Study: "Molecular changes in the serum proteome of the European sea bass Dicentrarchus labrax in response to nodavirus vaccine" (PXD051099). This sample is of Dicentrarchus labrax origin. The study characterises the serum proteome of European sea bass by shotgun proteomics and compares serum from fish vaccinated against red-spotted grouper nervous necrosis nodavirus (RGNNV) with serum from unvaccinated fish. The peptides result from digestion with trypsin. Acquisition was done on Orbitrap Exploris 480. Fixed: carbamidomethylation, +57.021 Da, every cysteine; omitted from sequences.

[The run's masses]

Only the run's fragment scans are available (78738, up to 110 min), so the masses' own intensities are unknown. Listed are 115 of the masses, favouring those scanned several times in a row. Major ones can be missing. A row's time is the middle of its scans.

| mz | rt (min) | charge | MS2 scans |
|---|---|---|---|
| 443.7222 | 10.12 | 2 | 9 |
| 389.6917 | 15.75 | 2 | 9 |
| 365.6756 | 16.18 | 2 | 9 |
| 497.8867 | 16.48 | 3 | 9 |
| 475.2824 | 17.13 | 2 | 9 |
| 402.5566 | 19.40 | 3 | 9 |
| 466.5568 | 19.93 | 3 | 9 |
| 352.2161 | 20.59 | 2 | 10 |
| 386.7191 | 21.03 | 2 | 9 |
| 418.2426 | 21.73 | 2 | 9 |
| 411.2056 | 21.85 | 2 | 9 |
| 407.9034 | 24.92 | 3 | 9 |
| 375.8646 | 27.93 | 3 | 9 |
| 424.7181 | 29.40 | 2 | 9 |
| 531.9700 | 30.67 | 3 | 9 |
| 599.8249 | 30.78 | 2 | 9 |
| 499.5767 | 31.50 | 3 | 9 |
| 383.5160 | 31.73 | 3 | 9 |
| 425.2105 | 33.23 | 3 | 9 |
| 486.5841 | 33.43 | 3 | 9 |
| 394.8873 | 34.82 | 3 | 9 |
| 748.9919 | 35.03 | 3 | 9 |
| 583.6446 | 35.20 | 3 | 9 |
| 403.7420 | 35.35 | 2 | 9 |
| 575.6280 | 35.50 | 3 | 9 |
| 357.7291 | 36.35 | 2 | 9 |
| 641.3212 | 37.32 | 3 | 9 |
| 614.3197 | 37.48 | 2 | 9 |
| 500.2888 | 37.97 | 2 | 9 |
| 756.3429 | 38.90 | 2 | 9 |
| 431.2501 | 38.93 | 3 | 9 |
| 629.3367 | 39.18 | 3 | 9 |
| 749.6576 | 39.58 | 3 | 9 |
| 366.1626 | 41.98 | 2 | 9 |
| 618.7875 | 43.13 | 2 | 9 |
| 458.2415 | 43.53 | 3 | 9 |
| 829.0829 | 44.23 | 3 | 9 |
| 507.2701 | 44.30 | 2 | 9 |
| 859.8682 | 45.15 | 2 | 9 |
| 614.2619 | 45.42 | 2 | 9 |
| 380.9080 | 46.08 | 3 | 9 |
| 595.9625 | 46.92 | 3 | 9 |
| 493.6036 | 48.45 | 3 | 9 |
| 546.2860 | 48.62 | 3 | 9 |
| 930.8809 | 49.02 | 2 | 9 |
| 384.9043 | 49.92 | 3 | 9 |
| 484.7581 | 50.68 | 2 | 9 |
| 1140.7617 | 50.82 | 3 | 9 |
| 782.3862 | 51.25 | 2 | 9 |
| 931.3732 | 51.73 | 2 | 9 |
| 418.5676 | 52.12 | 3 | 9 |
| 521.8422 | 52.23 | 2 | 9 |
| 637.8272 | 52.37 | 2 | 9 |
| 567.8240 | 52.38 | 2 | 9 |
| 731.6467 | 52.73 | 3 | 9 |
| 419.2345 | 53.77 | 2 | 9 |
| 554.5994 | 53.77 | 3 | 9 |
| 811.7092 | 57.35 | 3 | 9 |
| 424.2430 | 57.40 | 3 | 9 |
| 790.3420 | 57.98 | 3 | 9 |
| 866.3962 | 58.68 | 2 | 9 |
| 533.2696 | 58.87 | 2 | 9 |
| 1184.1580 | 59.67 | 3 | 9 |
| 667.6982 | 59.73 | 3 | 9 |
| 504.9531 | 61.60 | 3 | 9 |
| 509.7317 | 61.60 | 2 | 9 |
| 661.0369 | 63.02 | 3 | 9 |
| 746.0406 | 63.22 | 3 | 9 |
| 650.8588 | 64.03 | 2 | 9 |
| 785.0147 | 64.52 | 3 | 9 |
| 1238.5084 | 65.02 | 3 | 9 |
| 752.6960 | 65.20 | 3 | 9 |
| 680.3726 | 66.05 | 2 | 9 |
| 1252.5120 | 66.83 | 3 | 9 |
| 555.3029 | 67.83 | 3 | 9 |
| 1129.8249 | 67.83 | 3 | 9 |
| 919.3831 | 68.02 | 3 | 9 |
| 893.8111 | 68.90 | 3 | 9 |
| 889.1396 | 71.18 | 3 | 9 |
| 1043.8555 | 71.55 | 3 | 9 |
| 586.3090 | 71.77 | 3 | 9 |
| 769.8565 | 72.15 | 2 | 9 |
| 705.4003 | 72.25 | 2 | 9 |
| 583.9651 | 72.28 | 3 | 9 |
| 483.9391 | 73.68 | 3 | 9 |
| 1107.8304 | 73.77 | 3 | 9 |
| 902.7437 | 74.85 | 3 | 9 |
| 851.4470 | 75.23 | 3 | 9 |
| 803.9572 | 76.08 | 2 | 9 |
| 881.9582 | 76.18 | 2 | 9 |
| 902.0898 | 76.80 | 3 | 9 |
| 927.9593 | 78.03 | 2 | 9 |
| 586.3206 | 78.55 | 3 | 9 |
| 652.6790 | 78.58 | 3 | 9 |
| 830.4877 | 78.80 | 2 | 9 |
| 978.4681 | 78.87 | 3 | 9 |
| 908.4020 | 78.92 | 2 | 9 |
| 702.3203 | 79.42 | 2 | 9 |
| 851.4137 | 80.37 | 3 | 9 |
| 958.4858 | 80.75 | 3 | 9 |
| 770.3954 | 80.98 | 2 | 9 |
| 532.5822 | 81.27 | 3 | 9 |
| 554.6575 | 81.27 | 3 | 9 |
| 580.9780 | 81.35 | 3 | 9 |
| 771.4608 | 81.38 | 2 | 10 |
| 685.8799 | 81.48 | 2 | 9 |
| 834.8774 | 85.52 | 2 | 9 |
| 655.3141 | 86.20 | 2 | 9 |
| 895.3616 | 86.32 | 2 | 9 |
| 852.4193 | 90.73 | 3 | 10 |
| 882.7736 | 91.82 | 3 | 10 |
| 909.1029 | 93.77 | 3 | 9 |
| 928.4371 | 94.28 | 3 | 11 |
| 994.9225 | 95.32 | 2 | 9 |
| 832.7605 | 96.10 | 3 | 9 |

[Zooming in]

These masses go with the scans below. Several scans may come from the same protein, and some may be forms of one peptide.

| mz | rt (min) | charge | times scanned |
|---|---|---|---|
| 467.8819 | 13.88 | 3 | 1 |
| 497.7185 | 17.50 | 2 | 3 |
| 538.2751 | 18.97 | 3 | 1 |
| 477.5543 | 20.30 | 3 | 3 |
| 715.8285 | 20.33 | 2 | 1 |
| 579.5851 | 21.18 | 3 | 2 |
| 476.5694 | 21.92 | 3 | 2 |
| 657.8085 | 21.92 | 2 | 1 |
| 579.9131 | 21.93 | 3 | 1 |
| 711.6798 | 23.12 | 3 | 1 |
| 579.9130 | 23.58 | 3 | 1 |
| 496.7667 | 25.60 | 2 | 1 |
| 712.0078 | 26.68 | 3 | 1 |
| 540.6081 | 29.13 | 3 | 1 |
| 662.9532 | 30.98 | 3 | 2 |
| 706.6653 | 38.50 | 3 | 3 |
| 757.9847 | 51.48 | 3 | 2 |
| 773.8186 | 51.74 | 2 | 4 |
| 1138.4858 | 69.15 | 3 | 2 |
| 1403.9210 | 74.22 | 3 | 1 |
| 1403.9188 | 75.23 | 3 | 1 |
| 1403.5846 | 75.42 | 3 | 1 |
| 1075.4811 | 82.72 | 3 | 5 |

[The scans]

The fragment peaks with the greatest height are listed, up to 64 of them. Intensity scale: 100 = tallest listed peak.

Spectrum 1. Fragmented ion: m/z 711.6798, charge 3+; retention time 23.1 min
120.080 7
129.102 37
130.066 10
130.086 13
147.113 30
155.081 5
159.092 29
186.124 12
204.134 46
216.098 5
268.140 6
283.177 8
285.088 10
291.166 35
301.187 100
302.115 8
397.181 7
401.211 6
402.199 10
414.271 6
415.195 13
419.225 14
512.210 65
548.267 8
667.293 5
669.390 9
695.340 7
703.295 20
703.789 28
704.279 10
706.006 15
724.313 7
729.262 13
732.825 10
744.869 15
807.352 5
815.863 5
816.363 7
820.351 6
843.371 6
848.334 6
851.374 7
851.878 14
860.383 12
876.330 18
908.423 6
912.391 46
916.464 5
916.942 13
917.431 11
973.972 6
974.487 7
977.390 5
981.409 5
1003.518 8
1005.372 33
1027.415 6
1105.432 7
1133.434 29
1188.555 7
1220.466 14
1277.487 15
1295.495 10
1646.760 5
Possible peptides:
1) WDSQKPHNHGYNPSALPGK | confident
Source protein: Plasminogen (plg, A0A8C4EQB9)
Peak labels:
129.102	y1-H2O
130.086	y1-NH3
147.113	y1
159.092	immonium W
186.124	y2-H2O
204.134	y2
283.177	y3-H2O
301.187	y3
302.115	b2
414.271	y4
667.293	b11-NH3^2
669.390	y7
706.006	prec-NH3^3
724.313	b12-NH3^2
732.825	b12^2
744.869	y14^2
815.863	b14-H2O^2
816.363	b14-NH3^2
851.374	b15-H2O^2
851.878	b15-NH3^2
860.383	b15^2
908.423	b16-NH3^2
916.464	y17^2
973.972	y18^2
1003.518	y10

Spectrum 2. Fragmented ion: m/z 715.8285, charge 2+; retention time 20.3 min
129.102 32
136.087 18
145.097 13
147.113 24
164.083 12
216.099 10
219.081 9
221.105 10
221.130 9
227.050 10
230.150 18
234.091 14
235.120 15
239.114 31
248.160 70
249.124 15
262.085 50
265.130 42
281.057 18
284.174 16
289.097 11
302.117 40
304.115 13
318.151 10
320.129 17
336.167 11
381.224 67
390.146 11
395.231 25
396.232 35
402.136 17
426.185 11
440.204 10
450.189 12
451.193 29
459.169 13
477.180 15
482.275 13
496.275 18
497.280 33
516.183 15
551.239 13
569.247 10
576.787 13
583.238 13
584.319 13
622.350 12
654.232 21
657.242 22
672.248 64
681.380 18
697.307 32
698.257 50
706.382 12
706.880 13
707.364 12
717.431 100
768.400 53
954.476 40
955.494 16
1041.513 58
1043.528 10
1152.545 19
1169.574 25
Possible peptides:
1) TCQSWSAQTPHK | confident
Source protein: Plasminogen (plg, A0A8C4EQB9)
Peak labels:
129.102	y1-H2O
147.113	y1
234.091	a2
262.085	b2
284.174	y2
336.167	internal TPH
381.224	y3
390.146	b3
459.169	b4-H2O
477.180	b4
482.275	y4
681.380	y6
768.400	y7
954.476	y8
1041.513	y9
1152.545	y10-NH3
1169.574	y10

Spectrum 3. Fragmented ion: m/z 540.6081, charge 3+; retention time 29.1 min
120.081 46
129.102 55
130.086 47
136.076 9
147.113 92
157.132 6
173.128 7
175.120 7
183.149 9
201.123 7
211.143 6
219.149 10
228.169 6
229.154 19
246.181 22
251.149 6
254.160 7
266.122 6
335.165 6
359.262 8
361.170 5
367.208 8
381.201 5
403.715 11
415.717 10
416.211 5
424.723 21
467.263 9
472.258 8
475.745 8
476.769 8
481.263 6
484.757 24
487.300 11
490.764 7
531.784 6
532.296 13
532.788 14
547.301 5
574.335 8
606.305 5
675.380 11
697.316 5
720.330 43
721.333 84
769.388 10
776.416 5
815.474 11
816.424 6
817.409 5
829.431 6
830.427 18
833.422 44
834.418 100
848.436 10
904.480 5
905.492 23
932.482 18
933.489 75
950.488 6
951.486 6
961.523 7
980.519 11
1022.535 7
Possible peptides:
1) PRPWCFTTSPSKR | fairly confident
Source protein: Plasminogen (plg, A0A8C4EQB9)
Peak labels:
120.081	immonium F
175.120	y1
254.160	b2
487.300	y4
574.335	y5
675.380	y6
697.316	b5
776.416	y7
905.492	y8-H2O

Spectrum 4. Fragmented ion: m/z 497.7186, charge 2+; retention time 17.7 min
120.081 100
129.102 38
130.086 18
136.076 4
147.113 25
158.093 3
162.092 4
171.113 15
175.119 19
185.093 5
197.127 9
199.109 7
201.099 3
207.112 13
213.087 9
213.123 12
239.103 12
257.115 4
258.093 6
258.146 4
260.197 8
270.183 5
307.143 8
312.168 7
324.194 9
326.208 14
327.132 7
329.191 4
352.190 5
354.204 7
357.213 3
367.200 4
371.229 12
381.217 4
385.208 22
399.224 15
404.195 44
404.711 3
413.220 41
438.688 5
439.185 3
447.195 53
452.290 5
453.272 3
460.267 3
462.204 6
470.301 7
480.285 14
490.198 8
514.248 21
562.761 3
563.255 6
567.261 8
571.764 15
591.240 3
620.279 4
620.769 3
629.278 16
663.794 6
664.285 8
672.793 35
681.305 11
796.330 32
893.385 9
Possible peptides:
1) TPDNYPCK | confident
Source protein: Plasminogen (plg, A0A8C4EQB9)
Peak labels:
129.102	y1-H2O
130.086	y1-NH3
136.076	immonium Y
147.113	y1
171.113	a2
199.109	b2
307.143	y2
327.132	internal PDN
404.195	y3
438.688	y7-NH3^2
447.195	y7^2
567.261	y4
591.240	b5
664.285	y5-NH3
681.305	y5
796.330	y6
893.385	y7

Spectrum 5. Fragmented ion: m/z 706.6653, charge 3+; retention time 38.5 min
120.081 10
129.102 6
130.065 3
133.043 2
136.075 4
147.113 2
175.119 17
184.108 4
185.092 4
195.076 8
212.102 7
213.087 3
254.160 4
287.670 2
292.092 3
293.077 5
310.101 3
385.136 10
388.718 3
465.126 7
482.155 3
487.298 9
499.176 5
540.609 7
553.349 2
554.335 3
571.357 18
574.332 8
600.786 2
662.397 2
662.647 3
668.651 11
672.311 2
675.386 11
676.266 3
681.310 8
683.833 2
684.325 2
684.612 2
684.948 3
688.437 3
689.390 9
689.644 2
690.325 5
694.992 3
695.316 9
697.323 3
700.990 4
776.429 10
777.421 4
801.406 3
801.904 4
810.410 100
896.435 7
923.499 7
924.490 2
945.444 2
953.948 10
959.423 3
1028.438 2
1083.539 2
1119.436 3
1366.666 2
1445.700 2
Compared with scan 3, this peptide measures about 498.17 Da heavier. Shared peaks include scan 3's y1, y4, y5, y6 and y7.
Possible peptides:
1) NPDGDPRPWCFTTSPSKR | confident
Source protein: Plasminogen (plg, A0A8C4EQB9)
Peak labels:
120.081	immonium F
133.043	immonium C(cam)
175.119	y1
184.108	a2
185.092	internal SP
195.076	b2-NH3
212.102	b2
213.087	internal PD
254.160	internal PR
287.670	y5^2
310.101	b3-NH3
385.136	internal PDGD
388.718	y7^2
482.155	b5-NH3
487.298	y4
499.176	b5
574.332	y5
668.651	y17^3
675.386	y6
683.833	y11^2
697.323	internal PRPWC
700.990	prec-NH3^3
776.429	y7
801.406	y13-H2O^2
801.904	y13-NH3^2
810.410	y13^2
896.435	y15^2
923.499	y8
945.444	y16-NH3^2
953.948	y16^2
1366.666	y11

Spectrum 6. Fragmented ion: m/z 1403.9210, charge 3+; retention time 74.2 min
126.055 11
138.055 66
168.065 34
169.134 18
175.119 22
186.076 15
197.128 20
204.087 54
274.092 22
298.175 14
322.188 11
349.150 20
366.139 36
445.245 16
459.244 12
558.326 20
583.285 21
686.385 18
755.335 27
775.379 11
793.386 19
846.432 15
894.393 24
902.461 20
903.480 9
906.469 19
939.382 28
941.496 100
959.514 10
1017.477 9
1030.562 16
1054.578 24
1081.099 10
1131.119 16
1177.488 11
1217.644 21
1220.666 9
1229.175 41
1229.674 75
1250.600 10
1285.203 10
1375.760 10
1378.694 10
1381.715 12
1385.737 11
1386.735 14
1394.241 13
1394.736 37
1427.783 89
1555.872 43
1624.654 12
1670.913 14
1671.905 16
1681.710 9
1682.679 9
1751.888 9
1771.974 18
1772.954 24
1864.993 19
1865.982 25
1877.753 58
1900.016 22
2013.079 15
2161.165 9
Possible peptides:
1) WEYCRVPTCEN[Deamidated]GAGPDEPVIPTEEEDCYVGDGTSYR as its M+1 isotope | tentative
Source protein: Plasminogen (plg, A0A8C4EQB9), if the peptide is right
Peak labels:
175.119	y1
583.285	y5
755.335	y7
894.393	b6
939.382	y16^2
1017.477	y9
1177.488	y10
1624.654	b13
1877.753	y16

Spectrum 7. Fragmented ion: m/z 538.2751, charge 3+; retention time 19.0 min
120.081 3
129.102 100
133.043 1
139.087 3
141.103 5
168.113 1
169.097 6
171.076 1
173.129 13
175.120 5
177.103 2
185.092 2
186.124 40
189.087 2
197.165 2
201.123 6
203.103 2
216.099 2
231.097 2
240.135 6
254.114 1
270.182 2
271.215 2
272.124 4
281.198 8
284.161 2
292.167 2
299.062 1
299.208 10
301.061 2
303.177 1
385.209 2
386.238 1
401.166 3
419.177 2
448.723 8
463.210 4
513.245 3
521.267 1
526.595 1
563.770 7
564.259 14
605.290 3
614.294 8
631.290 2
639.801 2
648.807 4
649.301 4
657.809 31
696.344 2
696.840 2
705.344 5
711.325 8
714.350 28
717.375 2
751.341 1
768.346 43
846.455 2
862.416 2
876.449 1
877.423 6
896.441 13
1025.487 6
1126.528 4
Possible peptides:
1) GKISTTEKGFTCQR | confident
Source protein: Plasminogen (plg, A0A8C4EQB9)
Peak labels:
120.081	immonium F
133.043	immonium C(cam)
141.103	b3-H2O^2
168.113	b2-H2O
169.097	b2-NH3
171.076	internal ST-H2O
173.129	internal IS-CO
175.120	y1
185.092	internal TT-H2O
186.124	b2
189.087	internal ST
201.123	internal IS
203.103	internal TT
231.097	internal TE
271.215	a3
281.198	b3-H2O
299.208	b3
303.177	y2
386.238	b4
419.177	internal STTE
448.723	y7^2
463.210	y3
513.245	y8^2
563.770	y9^2
564.259	y4
605.290	y10-H2O^2
614.294	y10^2
648.807	y11-H2O^2
649.301	y11-NH3^2
657.809	y11^2
705.344	y12-H2O^2
711.325	y5
714.350	y12^2
717.375	b7
768.346	y6
896.441	y7
1025.487	y8
1126.528	y9

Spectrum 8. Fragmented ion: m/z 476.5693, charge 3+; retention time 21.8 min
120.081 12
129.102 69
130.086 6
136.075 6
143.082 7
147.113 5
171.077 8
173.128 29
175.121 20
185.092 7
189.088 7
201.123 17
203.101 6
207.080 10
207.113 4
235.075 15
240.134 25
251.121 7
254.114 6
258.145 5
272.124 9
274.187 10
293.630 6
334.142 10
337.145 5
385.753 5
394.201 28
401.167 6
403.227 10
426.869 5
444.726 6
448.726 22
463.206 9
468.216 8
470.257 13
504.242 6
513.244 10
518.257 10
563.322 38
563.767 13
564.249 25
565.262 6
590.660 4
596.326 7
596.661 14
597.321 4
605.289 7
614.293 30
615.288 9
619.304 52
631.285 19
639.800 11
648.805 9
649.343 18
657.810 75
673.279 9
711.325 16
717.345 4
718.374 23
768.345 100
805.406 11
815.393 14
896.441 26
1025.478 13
Against scan 7, the neutral mass is about 185.12 Da lighter. The peaks in common include that scan's y6, y7, y7^2, y8, y8^2, y9^2, y10^2 and y11^2. Shifted by that mass: scan 7's b4 to 201.123 (b2 here).
Possible peptides:
1) ISTTEKGFTCQR | confident
Source protein: Plasminogen (plg, A0A8C4EQB9)
Peak labels:
120.081	immonium F
171.077	internal ST-H2O
173.128	a2
175.121	y1
185.092	internal TT-H2O
189.088	internal ST
201.123	b2
203.101	internal TT
240.134	internal EK-H2O
258.145	internal EK
448.726	y7^2
463.206	y3
504.242	y8-H2O^2
513.244	y8^2
563.767	y9^2
564.249	y4
605.289	y10-H2O^2
614.293	y10^2
648.805	y11-H2O^2
657.810	y11^2
711.325	y5
768.345	y6
896.441	y7
1025.478	y8
Probable co-eluting peptide: M[Oxidation]SVTDEVR, 2+, precursor 476.72. Ions: b2 235.075, y2 274.187, b3 334.142, y3 403.227, y4 518.257, y5 619.304, y6 718.374, y7 805.406

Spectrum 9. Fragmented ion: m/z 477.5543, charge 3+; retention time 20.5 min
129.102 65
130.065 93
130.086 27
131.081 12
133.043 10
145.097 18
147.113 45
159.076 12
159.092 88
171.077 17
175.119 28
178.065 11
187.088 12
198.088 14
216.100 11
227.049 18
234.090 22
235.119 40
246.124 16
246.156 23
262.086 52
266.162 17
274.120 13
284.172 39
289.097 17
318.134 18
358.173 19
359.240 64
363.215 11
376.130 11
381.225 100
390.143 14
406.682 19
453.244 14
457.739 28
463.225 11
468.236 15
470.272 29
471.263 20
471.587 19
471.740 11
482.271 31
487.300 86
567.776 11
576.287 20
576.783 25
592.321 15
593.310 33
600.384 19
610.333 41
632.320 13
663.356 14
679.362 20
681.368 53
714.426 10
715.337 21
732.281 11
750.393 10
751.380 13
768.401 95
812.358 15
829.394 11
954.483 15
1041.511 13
The same neutral mass as scan 2, at another charge and at about the same time. The peaks in common include that scan's y1, y2, y3, y4, y6, y7, y8 and y9.
Possible peptides:
1) TCQSWSAQTPHK | confident
Source protein: Plasminogen (plg, A0A8C4EQB9)
Peak labels:
129.102	y1-H2O
130.086	y1-NH3
131.081	internal SA-CO
133.043	immonium C(cam)
147.113	y1
159.076	internal SA
159.092	immonium W
198.088	internal QS-H2O
216.100	internal QS
234.090	a2
235.119	internal PH
246.124	internal SW-CO
262.086	b2
266.162	y2-H2O
274.120	internal SW
284.172	y2
289.097	internal CQ
363.215	y3-H2O
376.130	internal CQS
381.225	y3
390.143	b3
482.271	y4
576.287	y10-H2O^2
576.783	y10-NH3^2
592.321	y5-H2O
593.310	y5-NH3
610.333	y5
663.356	y6-H2O
681.368	y6
732.281	b6-H2O
750.393	y7-H2O
751.380	y7-NH3
768.401	y7
954.483	y8
1041.511	y9

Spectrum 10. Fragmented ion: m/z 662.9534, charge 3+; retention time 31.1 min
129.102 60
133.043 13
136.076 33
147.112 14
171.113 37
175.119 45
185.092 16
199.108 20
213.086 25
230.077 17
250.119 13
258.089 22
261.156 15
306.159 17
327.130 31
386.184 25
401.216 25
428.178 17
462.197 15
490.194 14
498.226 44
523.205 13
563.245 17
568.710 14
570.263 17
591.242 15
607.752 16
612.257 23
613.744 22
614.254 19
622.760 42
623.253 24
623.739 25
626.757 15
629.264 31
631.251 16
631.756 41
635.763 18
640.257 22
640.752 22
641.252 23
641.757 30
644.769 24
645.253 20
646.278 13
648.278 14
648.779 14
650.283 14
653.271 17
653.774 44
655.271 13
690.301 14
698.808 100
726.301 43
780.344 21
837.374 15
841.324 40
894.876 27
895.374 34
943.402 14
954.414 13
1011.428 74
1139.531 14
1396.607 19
Relative to scan 4, the neutral mass is about 992.42 Da heavier. Shared peaks include that scan's b2 and b5. Moved by the same mass, divided by the ion's charge: scan 4's y1 to 1139.531 (y9 here), y3 to 1396.607 (y11 here), y7^2 to 943.402 (y15^2 here).
Possible peptides:
1) TPDNYPCKGLDNNYCR | confident
Source protein: Plasminogen (plg, A0A8C4EQB9)
Peak labels:
133.043	immonium C(cam)
136.076	immonium Y
171.113	a2
175.119	y1
185.092	internal PD-CO
199.108	b2
213.086	internal PD
230.077	internal DN
258.089	internal PC
327.130	internal PDN
386.184	internal PCK
428.178	b4
490.194	internal PDNY
563.245	a5
570.263	y9^2
591.242	b5
612.257	y4
622.760	b11-NH3^2
650.283	y10^2
690.301	y11-NH3^2
698.808	y11^2
726.301	y5
780.344	y12^2
841.324	y6
894.876	y14^2
895.374	y14^2 isotope
943.402	y15^2
954.414	y7
1011.428	y8
1139.531	y9
1396.607	y11

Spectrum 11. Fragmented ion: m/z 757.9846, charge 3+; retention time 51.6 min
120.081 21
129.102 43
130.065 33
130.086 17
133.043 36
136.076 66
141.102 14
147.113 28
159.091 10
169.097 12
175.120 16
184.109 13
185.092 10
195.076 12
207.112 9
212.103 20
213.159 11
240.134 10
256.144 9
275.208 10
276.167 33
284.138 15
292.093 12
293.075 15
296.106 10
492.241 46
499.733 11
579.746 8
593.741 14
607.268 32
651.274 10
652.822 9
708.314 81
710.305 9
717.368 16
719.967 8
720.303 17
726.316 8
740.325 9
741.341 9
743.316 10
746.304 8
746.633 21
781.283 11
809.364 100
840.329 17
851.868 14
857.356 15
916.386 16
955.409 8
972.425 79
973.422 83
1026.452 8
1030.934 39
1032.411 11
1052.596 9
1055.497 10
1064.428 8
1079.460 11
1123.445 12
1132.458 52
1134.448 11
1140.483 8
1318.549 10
Possible peptides:
1) NPDNERMPWCYTTDSETR | confident
Source protein: Plasminogen (plg, A0A8C4EQB9)
Peak labels:
133.043	immonium C(cam)
136.076	immonium Y
159.091	immonium W
175.120	y1
184.109	a2
195.076	b2-NH3
212.103	b2
256.144	internal PW-CO
276.167	y2
284.138	internal PW
492.241	y4
607.268	y5
708.314	y6
719.967	y17^3
720.303	y17^3 isotope
726.316	b6
743.316	internal PDNERM
809.364	y7
840.329	b7-NH3
851.868	y13^2
857.356	b7
916.386	y14^2
955.409	y8-NH3
972.425	y8
973.422	y15^2
1030.934	y16^2
1079.460	y17^2
1132.458	y9
1140.483	b9
1318.549	y10

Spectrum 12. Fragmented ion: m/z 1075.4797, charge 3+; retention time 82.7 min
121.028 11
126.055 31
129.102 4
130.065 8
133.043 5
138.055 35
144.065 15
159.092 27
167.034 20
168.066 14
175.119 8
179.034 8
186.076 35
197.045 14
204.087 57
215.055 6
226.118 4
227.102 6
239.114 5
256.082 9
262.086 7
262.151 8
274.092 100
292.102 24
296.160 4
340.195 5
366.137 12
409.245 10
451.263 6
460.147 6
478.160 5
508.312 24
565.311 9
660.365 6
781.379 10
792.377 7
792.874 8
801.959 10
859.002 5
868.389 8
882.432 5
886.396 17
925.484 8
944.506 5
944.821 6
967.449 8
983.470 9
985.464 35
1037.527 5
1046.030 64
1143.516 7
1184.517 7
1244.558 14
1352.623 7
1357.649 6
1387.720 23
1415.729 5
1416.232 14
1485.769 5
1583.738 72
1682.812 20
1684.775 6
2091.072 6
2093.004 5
Possible peptides: no peptide assigned

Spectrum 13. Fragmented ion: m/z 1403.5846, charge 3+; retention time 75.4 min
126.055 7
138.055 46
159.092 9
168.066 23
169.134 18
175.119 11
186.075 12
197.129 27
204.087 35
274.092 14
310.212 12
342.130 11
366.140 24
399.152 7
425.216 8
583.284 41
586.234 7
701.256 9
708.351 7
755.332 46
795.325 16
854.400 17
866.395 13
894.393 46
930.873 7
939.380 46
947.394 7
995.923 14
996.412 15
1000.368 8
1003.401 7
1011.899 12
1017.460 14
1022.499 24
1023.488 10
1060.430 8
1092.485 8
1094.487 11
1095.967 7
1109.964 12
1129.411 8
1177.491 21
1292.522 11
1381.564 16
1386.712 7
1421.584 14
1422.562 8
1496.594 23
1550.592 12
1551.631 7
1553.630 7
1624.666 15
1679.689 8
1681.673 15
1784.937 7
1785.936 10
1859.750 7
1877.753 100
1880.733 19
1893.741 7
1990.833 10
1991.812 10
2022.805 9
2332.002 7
Possible peptides:
1) WEYCRVPTCEN[Deamidated]GAGPDEPVIPTEEEDCYVGDGTSYR | confident
Source protein: Plasminogen (plg, A0A8C4EQB9)
Peak labels:
159.092	immonium W
169.134	internal VP-CO
175.119	y1
197.129	internal VP
310.212	internal PVI
342.130	internal PDE
399.152	internal GPDE
425.216	y3
583.284	y5
586.234	internal PTEEE
755.332	y7
795.325	b5
854.400	y8
866.395	a6
894.393	b6
930.873	y16-NH3^2
939.380	y16^2
995.923	y17^2
1011.899	b17^2
1017.460	y9
1060.430	b18^2
1092.485	b8
1109.964	b19^2
1177.491	y10
1292.522	y11
1381.564	b10
1496.594	b11
1550.592	y13
1553.630	b12
1624.666	b13
1681.673	b14
1859.750	y16-H2O
1877.753	y16
1893.741	b16
1990.833	y17
2022.805	b17
2332.002	b20

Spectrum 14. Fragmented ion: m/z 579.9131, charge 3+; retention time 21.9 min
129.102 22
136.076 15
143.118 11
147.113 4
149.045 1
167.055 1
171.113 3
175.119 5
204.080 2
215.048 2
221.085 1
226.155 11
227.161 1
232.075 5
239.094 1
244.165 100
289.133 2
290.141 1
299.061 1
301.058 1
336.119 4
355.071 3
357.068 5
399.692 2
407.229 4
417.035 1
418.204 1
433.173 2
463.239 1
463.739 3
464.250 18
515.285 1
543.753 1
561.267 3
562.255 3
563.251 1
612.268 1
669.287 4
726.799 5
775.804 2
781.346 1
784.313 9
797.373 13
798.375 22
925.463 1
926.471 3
Possible peptides:
1) GLDN[Deamidated]NYCRNPDNER | fairly confident
Source protein: Plasminogen (plg, A0A8C4EQB9)
Peak labels:
136.076	immonium Y
143.118	a2
171.113	b2
175.119	y1
418.204	y3
612.268	y9^2
669.287	y10^2
726.799	y11^2
775.804	y12-NH3^2
784.313	y12^2

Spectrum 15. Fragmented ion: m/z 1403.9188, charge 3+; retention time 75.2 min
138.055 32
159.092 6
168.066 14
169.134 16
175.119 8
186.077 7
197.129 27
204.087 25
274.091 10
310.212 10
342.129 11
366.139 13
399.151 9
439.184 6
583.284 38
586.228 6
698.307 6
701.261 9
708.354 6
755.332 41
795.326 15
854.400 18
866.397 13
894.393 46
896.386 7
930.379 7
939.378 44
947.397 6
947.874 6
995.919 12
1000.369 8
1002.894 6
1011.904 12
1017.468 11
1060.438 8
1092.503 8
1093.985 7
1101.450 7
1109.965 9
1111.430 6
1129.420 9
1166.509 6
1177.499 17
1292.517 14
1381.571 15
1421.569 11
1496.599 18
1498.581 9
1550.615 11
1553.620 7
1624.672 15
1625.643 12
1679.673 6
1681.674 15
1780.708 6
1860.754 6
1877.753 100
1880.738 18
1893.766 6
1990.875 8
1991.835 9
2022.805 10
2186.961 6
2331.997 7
Possible peptides:
1) WEYCRVPTCEN[Deamidated]GAGPDEPVIPTEEEDCYVGDGTSYR as its M+1 isotope | fairly confident
Source protein: Plasminogen (plg, A0A8C4EQB9)
Peak labels:
159.092	immonium W
169.134	internal VP-CO
175.119	y1
197.129	internal VP
310.212	internal PVI
342.129	internal PDE
399.151	internal GPDE
439.184	b6-NH3^2
583.284	y5
698.307	y6
701.261	internal PTEEED
755.332	y7
795.326	b5
854.400	y8
866.397	a6
894.393	b6
930.379	y16-H2O^2
939.378	y16^2
947.397	b16^2
995.919	y17^2
1002.894	b17-H2O^2
1011.904	b17^2
1017.468	y9
1060.438	b18^2
1092.503	b8
1093.985	y19^2
1101.450	b19-NH3^2
1109.965	b19^2
1166.509	b20^2
1177.499	y10
1292.517	y11
1381.571	b10
1421.569	y12
1496.599	b11
1550.615	y13
1553.620	b12
1624.672	b13
1679.673	y14
1681.674	b14
1780.708	y15
1860.754	y16-NH3
1877.753	y16
1893.766	b16
2022.805	b17
2186.961	y19
2331.997	b20

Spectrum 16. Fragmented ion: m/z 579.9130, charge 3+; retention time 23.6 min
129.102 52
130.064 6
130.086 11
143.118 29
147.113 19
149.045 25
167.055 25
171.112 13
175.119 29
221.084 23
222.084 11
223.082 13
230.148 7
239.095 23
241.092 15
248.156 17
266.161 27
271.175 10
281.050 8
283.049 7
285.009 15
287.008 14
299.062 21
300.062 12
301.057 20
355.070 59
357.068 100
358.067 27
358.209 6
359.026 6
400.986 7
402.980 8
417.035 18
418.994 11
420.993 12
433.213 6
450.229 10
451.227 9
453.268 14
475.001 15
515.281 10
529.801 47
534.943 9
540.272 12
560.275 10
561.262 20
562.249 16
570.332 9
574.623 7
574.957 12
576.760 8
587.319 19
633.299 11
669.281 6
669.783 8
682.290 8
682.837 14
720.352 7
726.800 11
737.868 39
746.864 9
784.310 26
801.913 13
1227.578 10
Possible peptides:
1) GLDN[Deamidated]NYCRNPDNER | doubtful
2) GLDNNYCRN[Deamidated]PDNER | doubtful
3) GLDNN[Deamidated]YCRNPDNER | doubtful
4) GLDNNYCRNPDN[Deamidated]ER | doubtful
Same sequence; the site is what is uncertain.
Source protein: Plasminogen (plg, A0A8C4EQB9), if the peptide is right
Peak labels, taking the likeliest candidate:
143.118	a2
171.112	b2
175.119	y1
669.281	y10^2
669.783	y10^2 isotope
726.800	y11^2
784.310	y12^2

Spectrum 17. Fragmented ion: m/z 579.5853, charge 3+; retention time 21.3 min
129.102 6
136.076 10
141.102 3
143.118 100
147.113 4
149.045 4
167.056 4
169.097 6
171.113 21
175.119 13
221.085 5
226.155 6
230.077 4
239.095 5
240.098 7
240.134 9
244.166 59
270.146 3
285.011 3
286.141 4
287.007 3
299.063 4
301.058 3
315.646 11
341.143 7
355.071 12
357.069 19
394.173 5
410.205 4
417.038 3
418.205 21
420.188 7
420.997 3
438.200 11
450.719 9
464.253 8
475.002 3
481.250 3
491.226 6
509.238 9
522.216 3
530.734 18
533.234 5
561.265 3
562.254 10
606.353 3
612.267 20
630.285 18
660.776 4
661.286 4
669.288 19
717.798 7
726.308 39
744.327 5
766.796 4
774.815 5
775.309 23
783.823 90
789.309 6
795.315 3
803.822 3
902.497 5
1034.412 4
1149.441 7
Compared with scan 14, this peptide measures about 0.98 Da lighter. Recurring here: that scan's b2, y1, y3, y9^2 and y10^2. Moved by the same mass, divided by the ion's charge: that scan's y11^2 to 726.308, y12^2 to 783.823.
Possible peptides:
1) GLDNNYCRNPDNER | confident
Source protein: Plasminogen (plg, A0A8C4EQB9)
Peak labels:
136.076	immonium Y
143.118	a2
171.113	b2
175.119	y1
230.077	internal DN
286.141	b3
315.646	y5^2
418.205	y3
450.719	y7^2
522.216	y8-NH3^2
530.734	y8^2
533.234	y4
612.267	y9^2
630.285	y5
660.776	y10-NH3^2
669.288	y10^2
717.798	y11-NH3^2
726.308	y11^2
744.327	y6
774.815	y12-H2O^2
775.309	y12-NH3^2
783.823	y12^2

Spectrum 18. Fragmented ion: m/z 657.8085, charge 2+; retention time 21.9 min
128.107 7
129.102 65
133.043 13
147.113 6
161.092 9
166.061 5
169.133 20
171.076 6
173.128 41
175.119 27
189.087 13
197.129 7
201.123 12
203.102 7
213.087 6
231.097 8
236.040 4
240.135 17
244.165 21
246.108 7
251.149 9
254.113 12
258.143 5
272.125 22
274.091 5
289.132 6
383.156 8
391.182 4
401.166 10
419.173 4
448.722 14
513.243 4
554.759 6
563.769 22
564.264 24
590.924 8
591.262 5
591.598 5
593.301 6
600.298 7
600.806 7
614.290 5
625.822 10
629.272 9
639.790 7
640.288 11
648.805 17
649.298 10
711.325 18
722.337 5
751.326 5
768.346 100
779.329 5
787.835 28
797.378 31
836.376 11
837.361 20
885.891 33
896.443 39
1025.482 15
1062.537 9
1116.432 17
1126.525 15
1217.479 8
Compared with scan 8, this peptide measures about 113.08 Da lighter. The peaks in common include that scan's y5, y6, y7, y7^2, y8, y8^2, y9^2 and y10^2.
Possible peptides:
1) STTEKGFTCQR | confident
Source protein: Plasminogen (plg, A0A8C4EQB9)
Peak labels:
133.043	immonium C(cam)
161.092	a2
171.076	b2-H2O
175.119	y1
189.087	b2
203.102	internal TT
213.087	internal TE-H2O
231.097	internal TE
240.135	internal EK-H2O
258.143	internal EK
272.125	b3-H2O
391.182	a4
401.166	b4-H2O
419.173	b4
448.722	y7^2
513.243	y8^2
554.759	y9-H2O^2
563.769	y9^2
564.264	y4
614.290	y10^2
648.805	prec-H2O^2
649.298	prec-NH3^2
711.325	y5
751.326	y6-NH3
768.346	y6
896.443	y7
1025.482	y8
1126.525	y9

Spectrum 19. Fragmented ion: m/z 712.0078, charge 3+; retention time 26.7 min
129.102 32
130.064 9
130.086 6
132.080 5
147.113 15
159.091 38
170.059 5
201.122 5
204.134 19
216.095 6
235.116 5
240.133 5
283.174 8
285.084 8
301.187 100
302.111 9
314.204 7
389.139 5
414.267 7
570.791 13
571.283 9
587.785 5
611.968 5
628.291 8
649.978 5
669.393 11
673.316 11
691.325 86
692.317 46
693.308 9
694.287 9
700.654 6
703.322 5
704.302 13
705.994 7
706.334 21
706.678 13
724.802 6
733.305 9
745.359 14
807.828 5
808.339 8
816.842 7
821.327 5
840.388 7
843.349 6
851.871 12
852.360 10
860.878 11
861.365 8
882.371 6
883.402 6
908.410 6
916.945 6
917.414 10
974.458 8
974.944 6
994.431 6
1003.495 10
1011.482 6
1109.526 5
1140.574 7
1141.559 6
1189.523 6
Compared with scan 1, this peptide measures about 0.98 Da heavier. Recurring here: scan 1's b2, y1, y2, y3, y4 and y7. Moved by the same mass, divided by the ion's charge: that scan's b12^2 to 733.305, b15^2 to 860.878, y14^2 to 745.359, y17^2 to 916.945, y18^2 to 974.458.
Possible peptides:
1) WDSQKPHN[Deamidated]HGYNPSALPGK | fairly confident
Source protein: Plasminogen (plg, A0A8C4EQB9)
Peak labels:
129.102	y1-H2O
130.086	y1-NH3
147.113	y1
159.091	immonium W
204.134	y2
216.095	internal SQ
235.116	internal PH
283.174	y3-H2O
301.187	y3
302.111	b2
389.139	b3
414.267	y4
570.791	y11^2
649.978	y18^3
669.393	y7
705.994	prec-H2O^3
706.334	prec-NH3^3
724.802	b12-NH3^2
733.305	b12^2
745.359	y14^2
816.842	b14-NH3^2
851.871	b15-H2O^2
852.360	b15-NH3^2
860.878	b15^2
908.410	b16-H2O^2
916.945	y17^2
917.414	b16^2
974.458	y18^2
994.431	b8
1140.574	y11

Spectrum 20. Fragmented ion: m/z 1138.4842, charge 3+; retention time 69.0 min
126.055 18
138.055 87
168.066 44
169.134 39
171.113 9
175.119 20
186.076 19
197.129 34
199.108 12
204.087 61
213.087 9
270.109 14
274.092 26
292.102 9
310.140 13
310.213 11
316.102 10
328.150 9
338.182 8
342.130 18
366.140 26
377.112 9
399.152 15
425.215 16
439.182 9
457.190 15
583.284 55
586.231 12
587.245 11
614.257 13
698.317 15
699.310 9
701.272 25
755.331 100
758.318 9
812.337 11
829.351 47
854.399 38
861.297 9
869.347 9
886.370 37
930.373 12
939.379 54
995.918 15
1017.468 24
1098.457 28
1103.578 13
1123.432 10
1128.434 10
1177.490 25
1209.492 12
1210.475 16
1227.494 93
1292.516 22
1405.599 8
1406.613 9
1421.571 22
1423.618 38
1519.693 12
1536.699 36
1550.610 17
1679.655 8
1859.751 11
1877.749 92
Against scan 13, the neutral mass is about 795.30 Da lighter. The peaks in common include scan 13's y8, y9, y10, y11, y13, y16, y16^2 and y17^2. Moved by the same mass: that scan's b12 to 758.318 (b7 here), b13 to 829.351 (b8 here), b14 to 886.370 (b9 here), b16 to 1098.457 (b11 here), b17 to 1227.494 (b12 here).
Possible peptides:
1) VPTCENGAGPDEPVIPTEEEDCYVGDGTSYR | confident
Source protein: Plasminogen (plg, A0A8C4EQB9)
Peak labels:
169.134	a2
171.113	internal PT-CO
175.119	y1
197.129	b2
199.108	internal PT
213.087	internal PD
270.109	internal GPD
310.140	internal PTE-H2O
310.213	internal PVI
328.150	internal PTE
338.182	y2
342.130	internal PDE
399.152	internal GPDE
425.215	y3
439.182	internal PDEP
457.190	internal PTEE
583.284	y5
586.231	internal PTEEE
587.245	b5
698.317	y6
755.331	y7
758.318	b7
829.351	b8
854.399	y8
869.347	b9-NH3
886.370	b9
930.373	y16-H2O^2
939.379	y16^2
995.918	y17^2
1017.468	y9
1098.457	b11
1177.490	y10
1209.492	b12-H2O
1210.475	b12-NH3
1227.494	b12
1292.516	y11
1405.599	b14-H2O
1406.613	b14-H2O isotope
1421.571	y12
1423.618	b14
1519.693	b15-NH3
1536.699	b15
1550.610	y13
1679.655	y14
1859.751	y16-H2O
1877.749	y16

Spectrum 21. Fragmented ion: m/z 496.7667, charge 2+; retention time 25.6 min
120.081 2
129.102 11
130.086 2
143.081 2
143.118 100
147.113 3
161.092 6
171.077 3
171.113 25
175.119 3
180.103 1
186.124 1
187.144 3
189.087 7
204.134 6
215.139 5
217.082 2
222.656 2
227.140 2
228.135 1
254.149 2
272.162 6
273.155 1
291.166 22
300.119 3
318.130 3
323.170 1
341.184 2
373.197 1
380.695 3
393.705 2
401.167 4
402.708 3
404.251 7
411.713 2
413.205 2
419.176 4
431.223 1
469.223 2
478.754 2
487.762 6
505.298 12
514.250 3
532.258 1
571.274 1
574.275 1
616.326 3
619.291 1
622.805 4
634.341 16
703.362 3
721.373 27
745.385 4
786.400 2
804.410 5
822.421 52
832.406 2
Possible peptides:
1) GITSETISGK | confident
Source protein: Plasminogen (plg, A0A8C4EQB9)
Peak labels:
129.102	y1-H2O
130.086	y1-NH3
143.118	a2
147.113	y1
161.092	internal TS-CO
171.077	internal TS-H2O
171.113	b2
186.124	y2-H2O
187.144	internal IT-CO
189.087	internal TS
204.134	y2
215.139	internal IT
217.082	internal SE
254.149	b3-H2O
272.162	b3
273.155	y3-H2O
291.166	y3
300.119	internal TSE-H2O
318.130	internal TSE
341.184	b4-H2O
402.708	y8-H2O^2
404.251	y4
411.713	y8^2
419.176	internal TSET
487.762	prec-H2O^2
505.298	y5
571.274	b6-H2O
616.326	y6-H2O
634.341	y6
703.362	y7-H2O
721.373	y7
804.410	y8-H2O
822.421	y8

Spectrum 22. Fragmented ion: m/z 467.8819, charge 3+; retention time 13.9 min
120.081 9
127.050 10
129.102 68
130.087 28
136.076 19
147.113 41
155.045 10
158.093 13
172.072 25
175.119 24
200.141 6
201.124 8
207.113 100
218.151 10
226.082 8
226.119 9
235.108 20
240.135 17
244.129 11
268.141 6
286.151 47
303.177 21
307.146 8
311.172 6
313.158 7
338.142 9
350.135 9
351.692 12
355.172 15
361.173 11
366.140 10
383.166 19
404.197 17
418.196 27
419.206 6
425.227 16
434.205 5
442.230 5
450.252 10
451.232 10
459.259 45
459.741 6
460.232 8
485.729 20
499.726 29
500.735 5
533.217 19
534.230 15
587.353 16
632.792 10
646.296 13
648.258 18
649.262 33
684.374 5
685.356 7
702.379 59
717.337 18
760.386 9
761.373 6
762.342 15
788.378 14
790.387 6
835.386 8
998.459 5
Against scan 4, this peptide measures about 407.20 Da heavier. Recurring here: that scan's y1, y2 and y3. Moved by the same mass: that scan's b5 to 998.459 (b8 here).
Possible peptides:
1) HNRTPDNYPCK | confident
Source protein: Plasminogen (plg, A0A8C4EQB9)
Peak labels:
129.102	y1-H2O
130.087	y1-NH3
136.076	immonium Y
147.113	y1
307.146	y2
361.173	b6^2
404.197	y3
418.196	b7^2
499.726	b8^2
632.792	y10^2
835.386	b7
998.459	b8

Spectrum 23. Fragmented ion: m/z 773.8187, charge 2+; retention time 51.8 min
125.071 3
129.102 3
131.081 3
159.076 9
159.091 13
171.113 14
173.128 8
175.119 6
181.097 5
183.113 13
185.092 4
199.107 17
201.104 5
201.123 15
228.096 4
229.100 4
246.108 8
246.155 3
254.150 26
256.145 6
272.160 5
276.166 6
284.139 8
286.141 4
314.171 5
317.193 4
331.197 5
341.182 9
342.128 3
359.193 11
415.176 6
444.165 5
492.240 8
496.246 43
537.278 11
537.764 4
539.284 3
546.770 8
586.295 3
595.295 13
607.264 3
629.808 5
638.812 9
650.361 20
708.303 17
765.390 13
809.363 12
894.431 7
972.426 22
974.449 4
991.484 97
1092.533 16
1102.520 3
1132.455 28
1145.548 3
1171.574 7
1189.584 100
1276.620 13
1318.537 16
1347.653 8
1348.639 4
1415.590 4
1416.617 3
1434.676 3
Compared with scan 11, the neutral mass is about 725.31 Da lighter. The peaks in common include that scan's y1, y2, y4, y5, y7, y8, y9 and y10. Moved by the same mass: scan 11's b9 to 415.176 (b3 here).
Possible peptides:
1) MPWCYTTDSETR | confident
Source protein: Plasminogen (plg, A0A8C4EQB9)
Peak labels:
159.091	immonium W
175.119	y1
201.104	a2
229.100	b2
276.166	y2
415.176	b3
492.240	y4
607.264	y5
809.363	y7
972.426	y8
1132.455	y9
1318.537	y10
1415.590	y11
Probable co-eluting peptide: LSASPTPEDLGYAAR, 2+, precursor 774.39. Ions: b2 201.123, y2 246.155, b3 272.160, y3 317.193, b4 359.193, y5 537.278, y6 650.361, y7 765.390, y8 894.431, y9 991.484, y10 1092.533, y11 1189.584, y12 1276.620, y13 1347.653, y14 1434.676

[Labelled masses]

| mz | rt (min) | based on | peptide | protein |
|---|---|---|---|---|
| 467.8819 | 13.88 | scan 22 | HNRTPDNYPCK | plg |
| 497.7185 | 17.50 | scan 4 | TPDNYPCK | plg |
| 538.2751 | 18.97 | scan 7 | GKISTTEKGFTCQR | plg |
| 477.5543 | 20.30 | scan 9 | TCQSWSAQTPHK | plg |
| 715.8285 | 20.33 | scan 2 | TCQSWSAQTPHK | plg |
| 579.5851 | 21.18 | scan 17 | GLDNNYCRNPDNER | plg |
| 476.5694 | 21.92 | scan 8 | ISTTEKGFTCQR | plg |
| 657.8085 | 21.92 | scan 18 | STTEKGFTCQR | plg |
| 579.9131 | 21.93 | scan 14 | GLDN[Deamidated]NYCRNPDNER | plg |
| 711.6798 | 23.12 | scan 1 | WDSQKPHNHGYNPSALPGK | plg |
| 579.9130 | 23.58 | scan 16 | GLDN[Deamidated]NYCRNPDNER (only a guess) | plg, if the peptide is right |
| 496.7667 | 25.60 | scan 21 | GITSETISGK | plg |
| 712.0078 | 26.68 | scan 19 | WDSQKPHN[Deamidated]HGYNPSALPGK | plg |
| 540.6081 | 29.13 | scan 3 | PRPWCFTTSPSKR | plg |
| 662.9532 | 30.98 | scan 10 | TPDNYPCKGLDNNYCR | plg |
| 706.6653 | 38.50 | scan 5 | NPDGDPRPWCFTTSPSKR | plg |
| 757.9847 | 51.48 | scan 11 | NPDNERMPWCYTTDSETR | plg |
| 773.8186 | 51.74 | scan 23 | MPWCYTTDSETR | plg |
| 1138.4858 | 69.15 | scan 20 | VPTCENGAGPDEPVIPTEEEDCYVGDGTSYR | plg |
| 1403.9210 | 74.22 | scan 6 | WEYCRVPTCEN[Deamidated]GAGPDEPVIPTEEEDCYVGDGTSYR as its M+1 isotope (uncertain) | plg, if the peptide is right |
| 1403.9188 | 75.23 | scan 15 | WEYCRVPTCEN[Deamidated]GAGPDEPVIPTEEEDCYVGDGTSYR as its M+1 isotope | plg |
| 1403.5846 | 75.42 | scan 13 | WEYCRVPTCEN[Deamidated]GAGPDEPVIPTEEEDCYVGDGTSYR | plg |
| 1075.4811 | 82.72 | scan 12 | unassigned | - |

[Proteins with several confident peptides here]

- Scans 1, 2, 3, 4, 5, 7, 8, 9, 10, 11, 13, 14, 15, 17, 18, 19, 20, 21, 22 and 23: 16 peptides of Plasminogen (plg, A0A8C4EQB9). These scans cover residues 191-223, 232-249 and 291-385 of its 805 residues. Scans 6 and 16 may belong here too.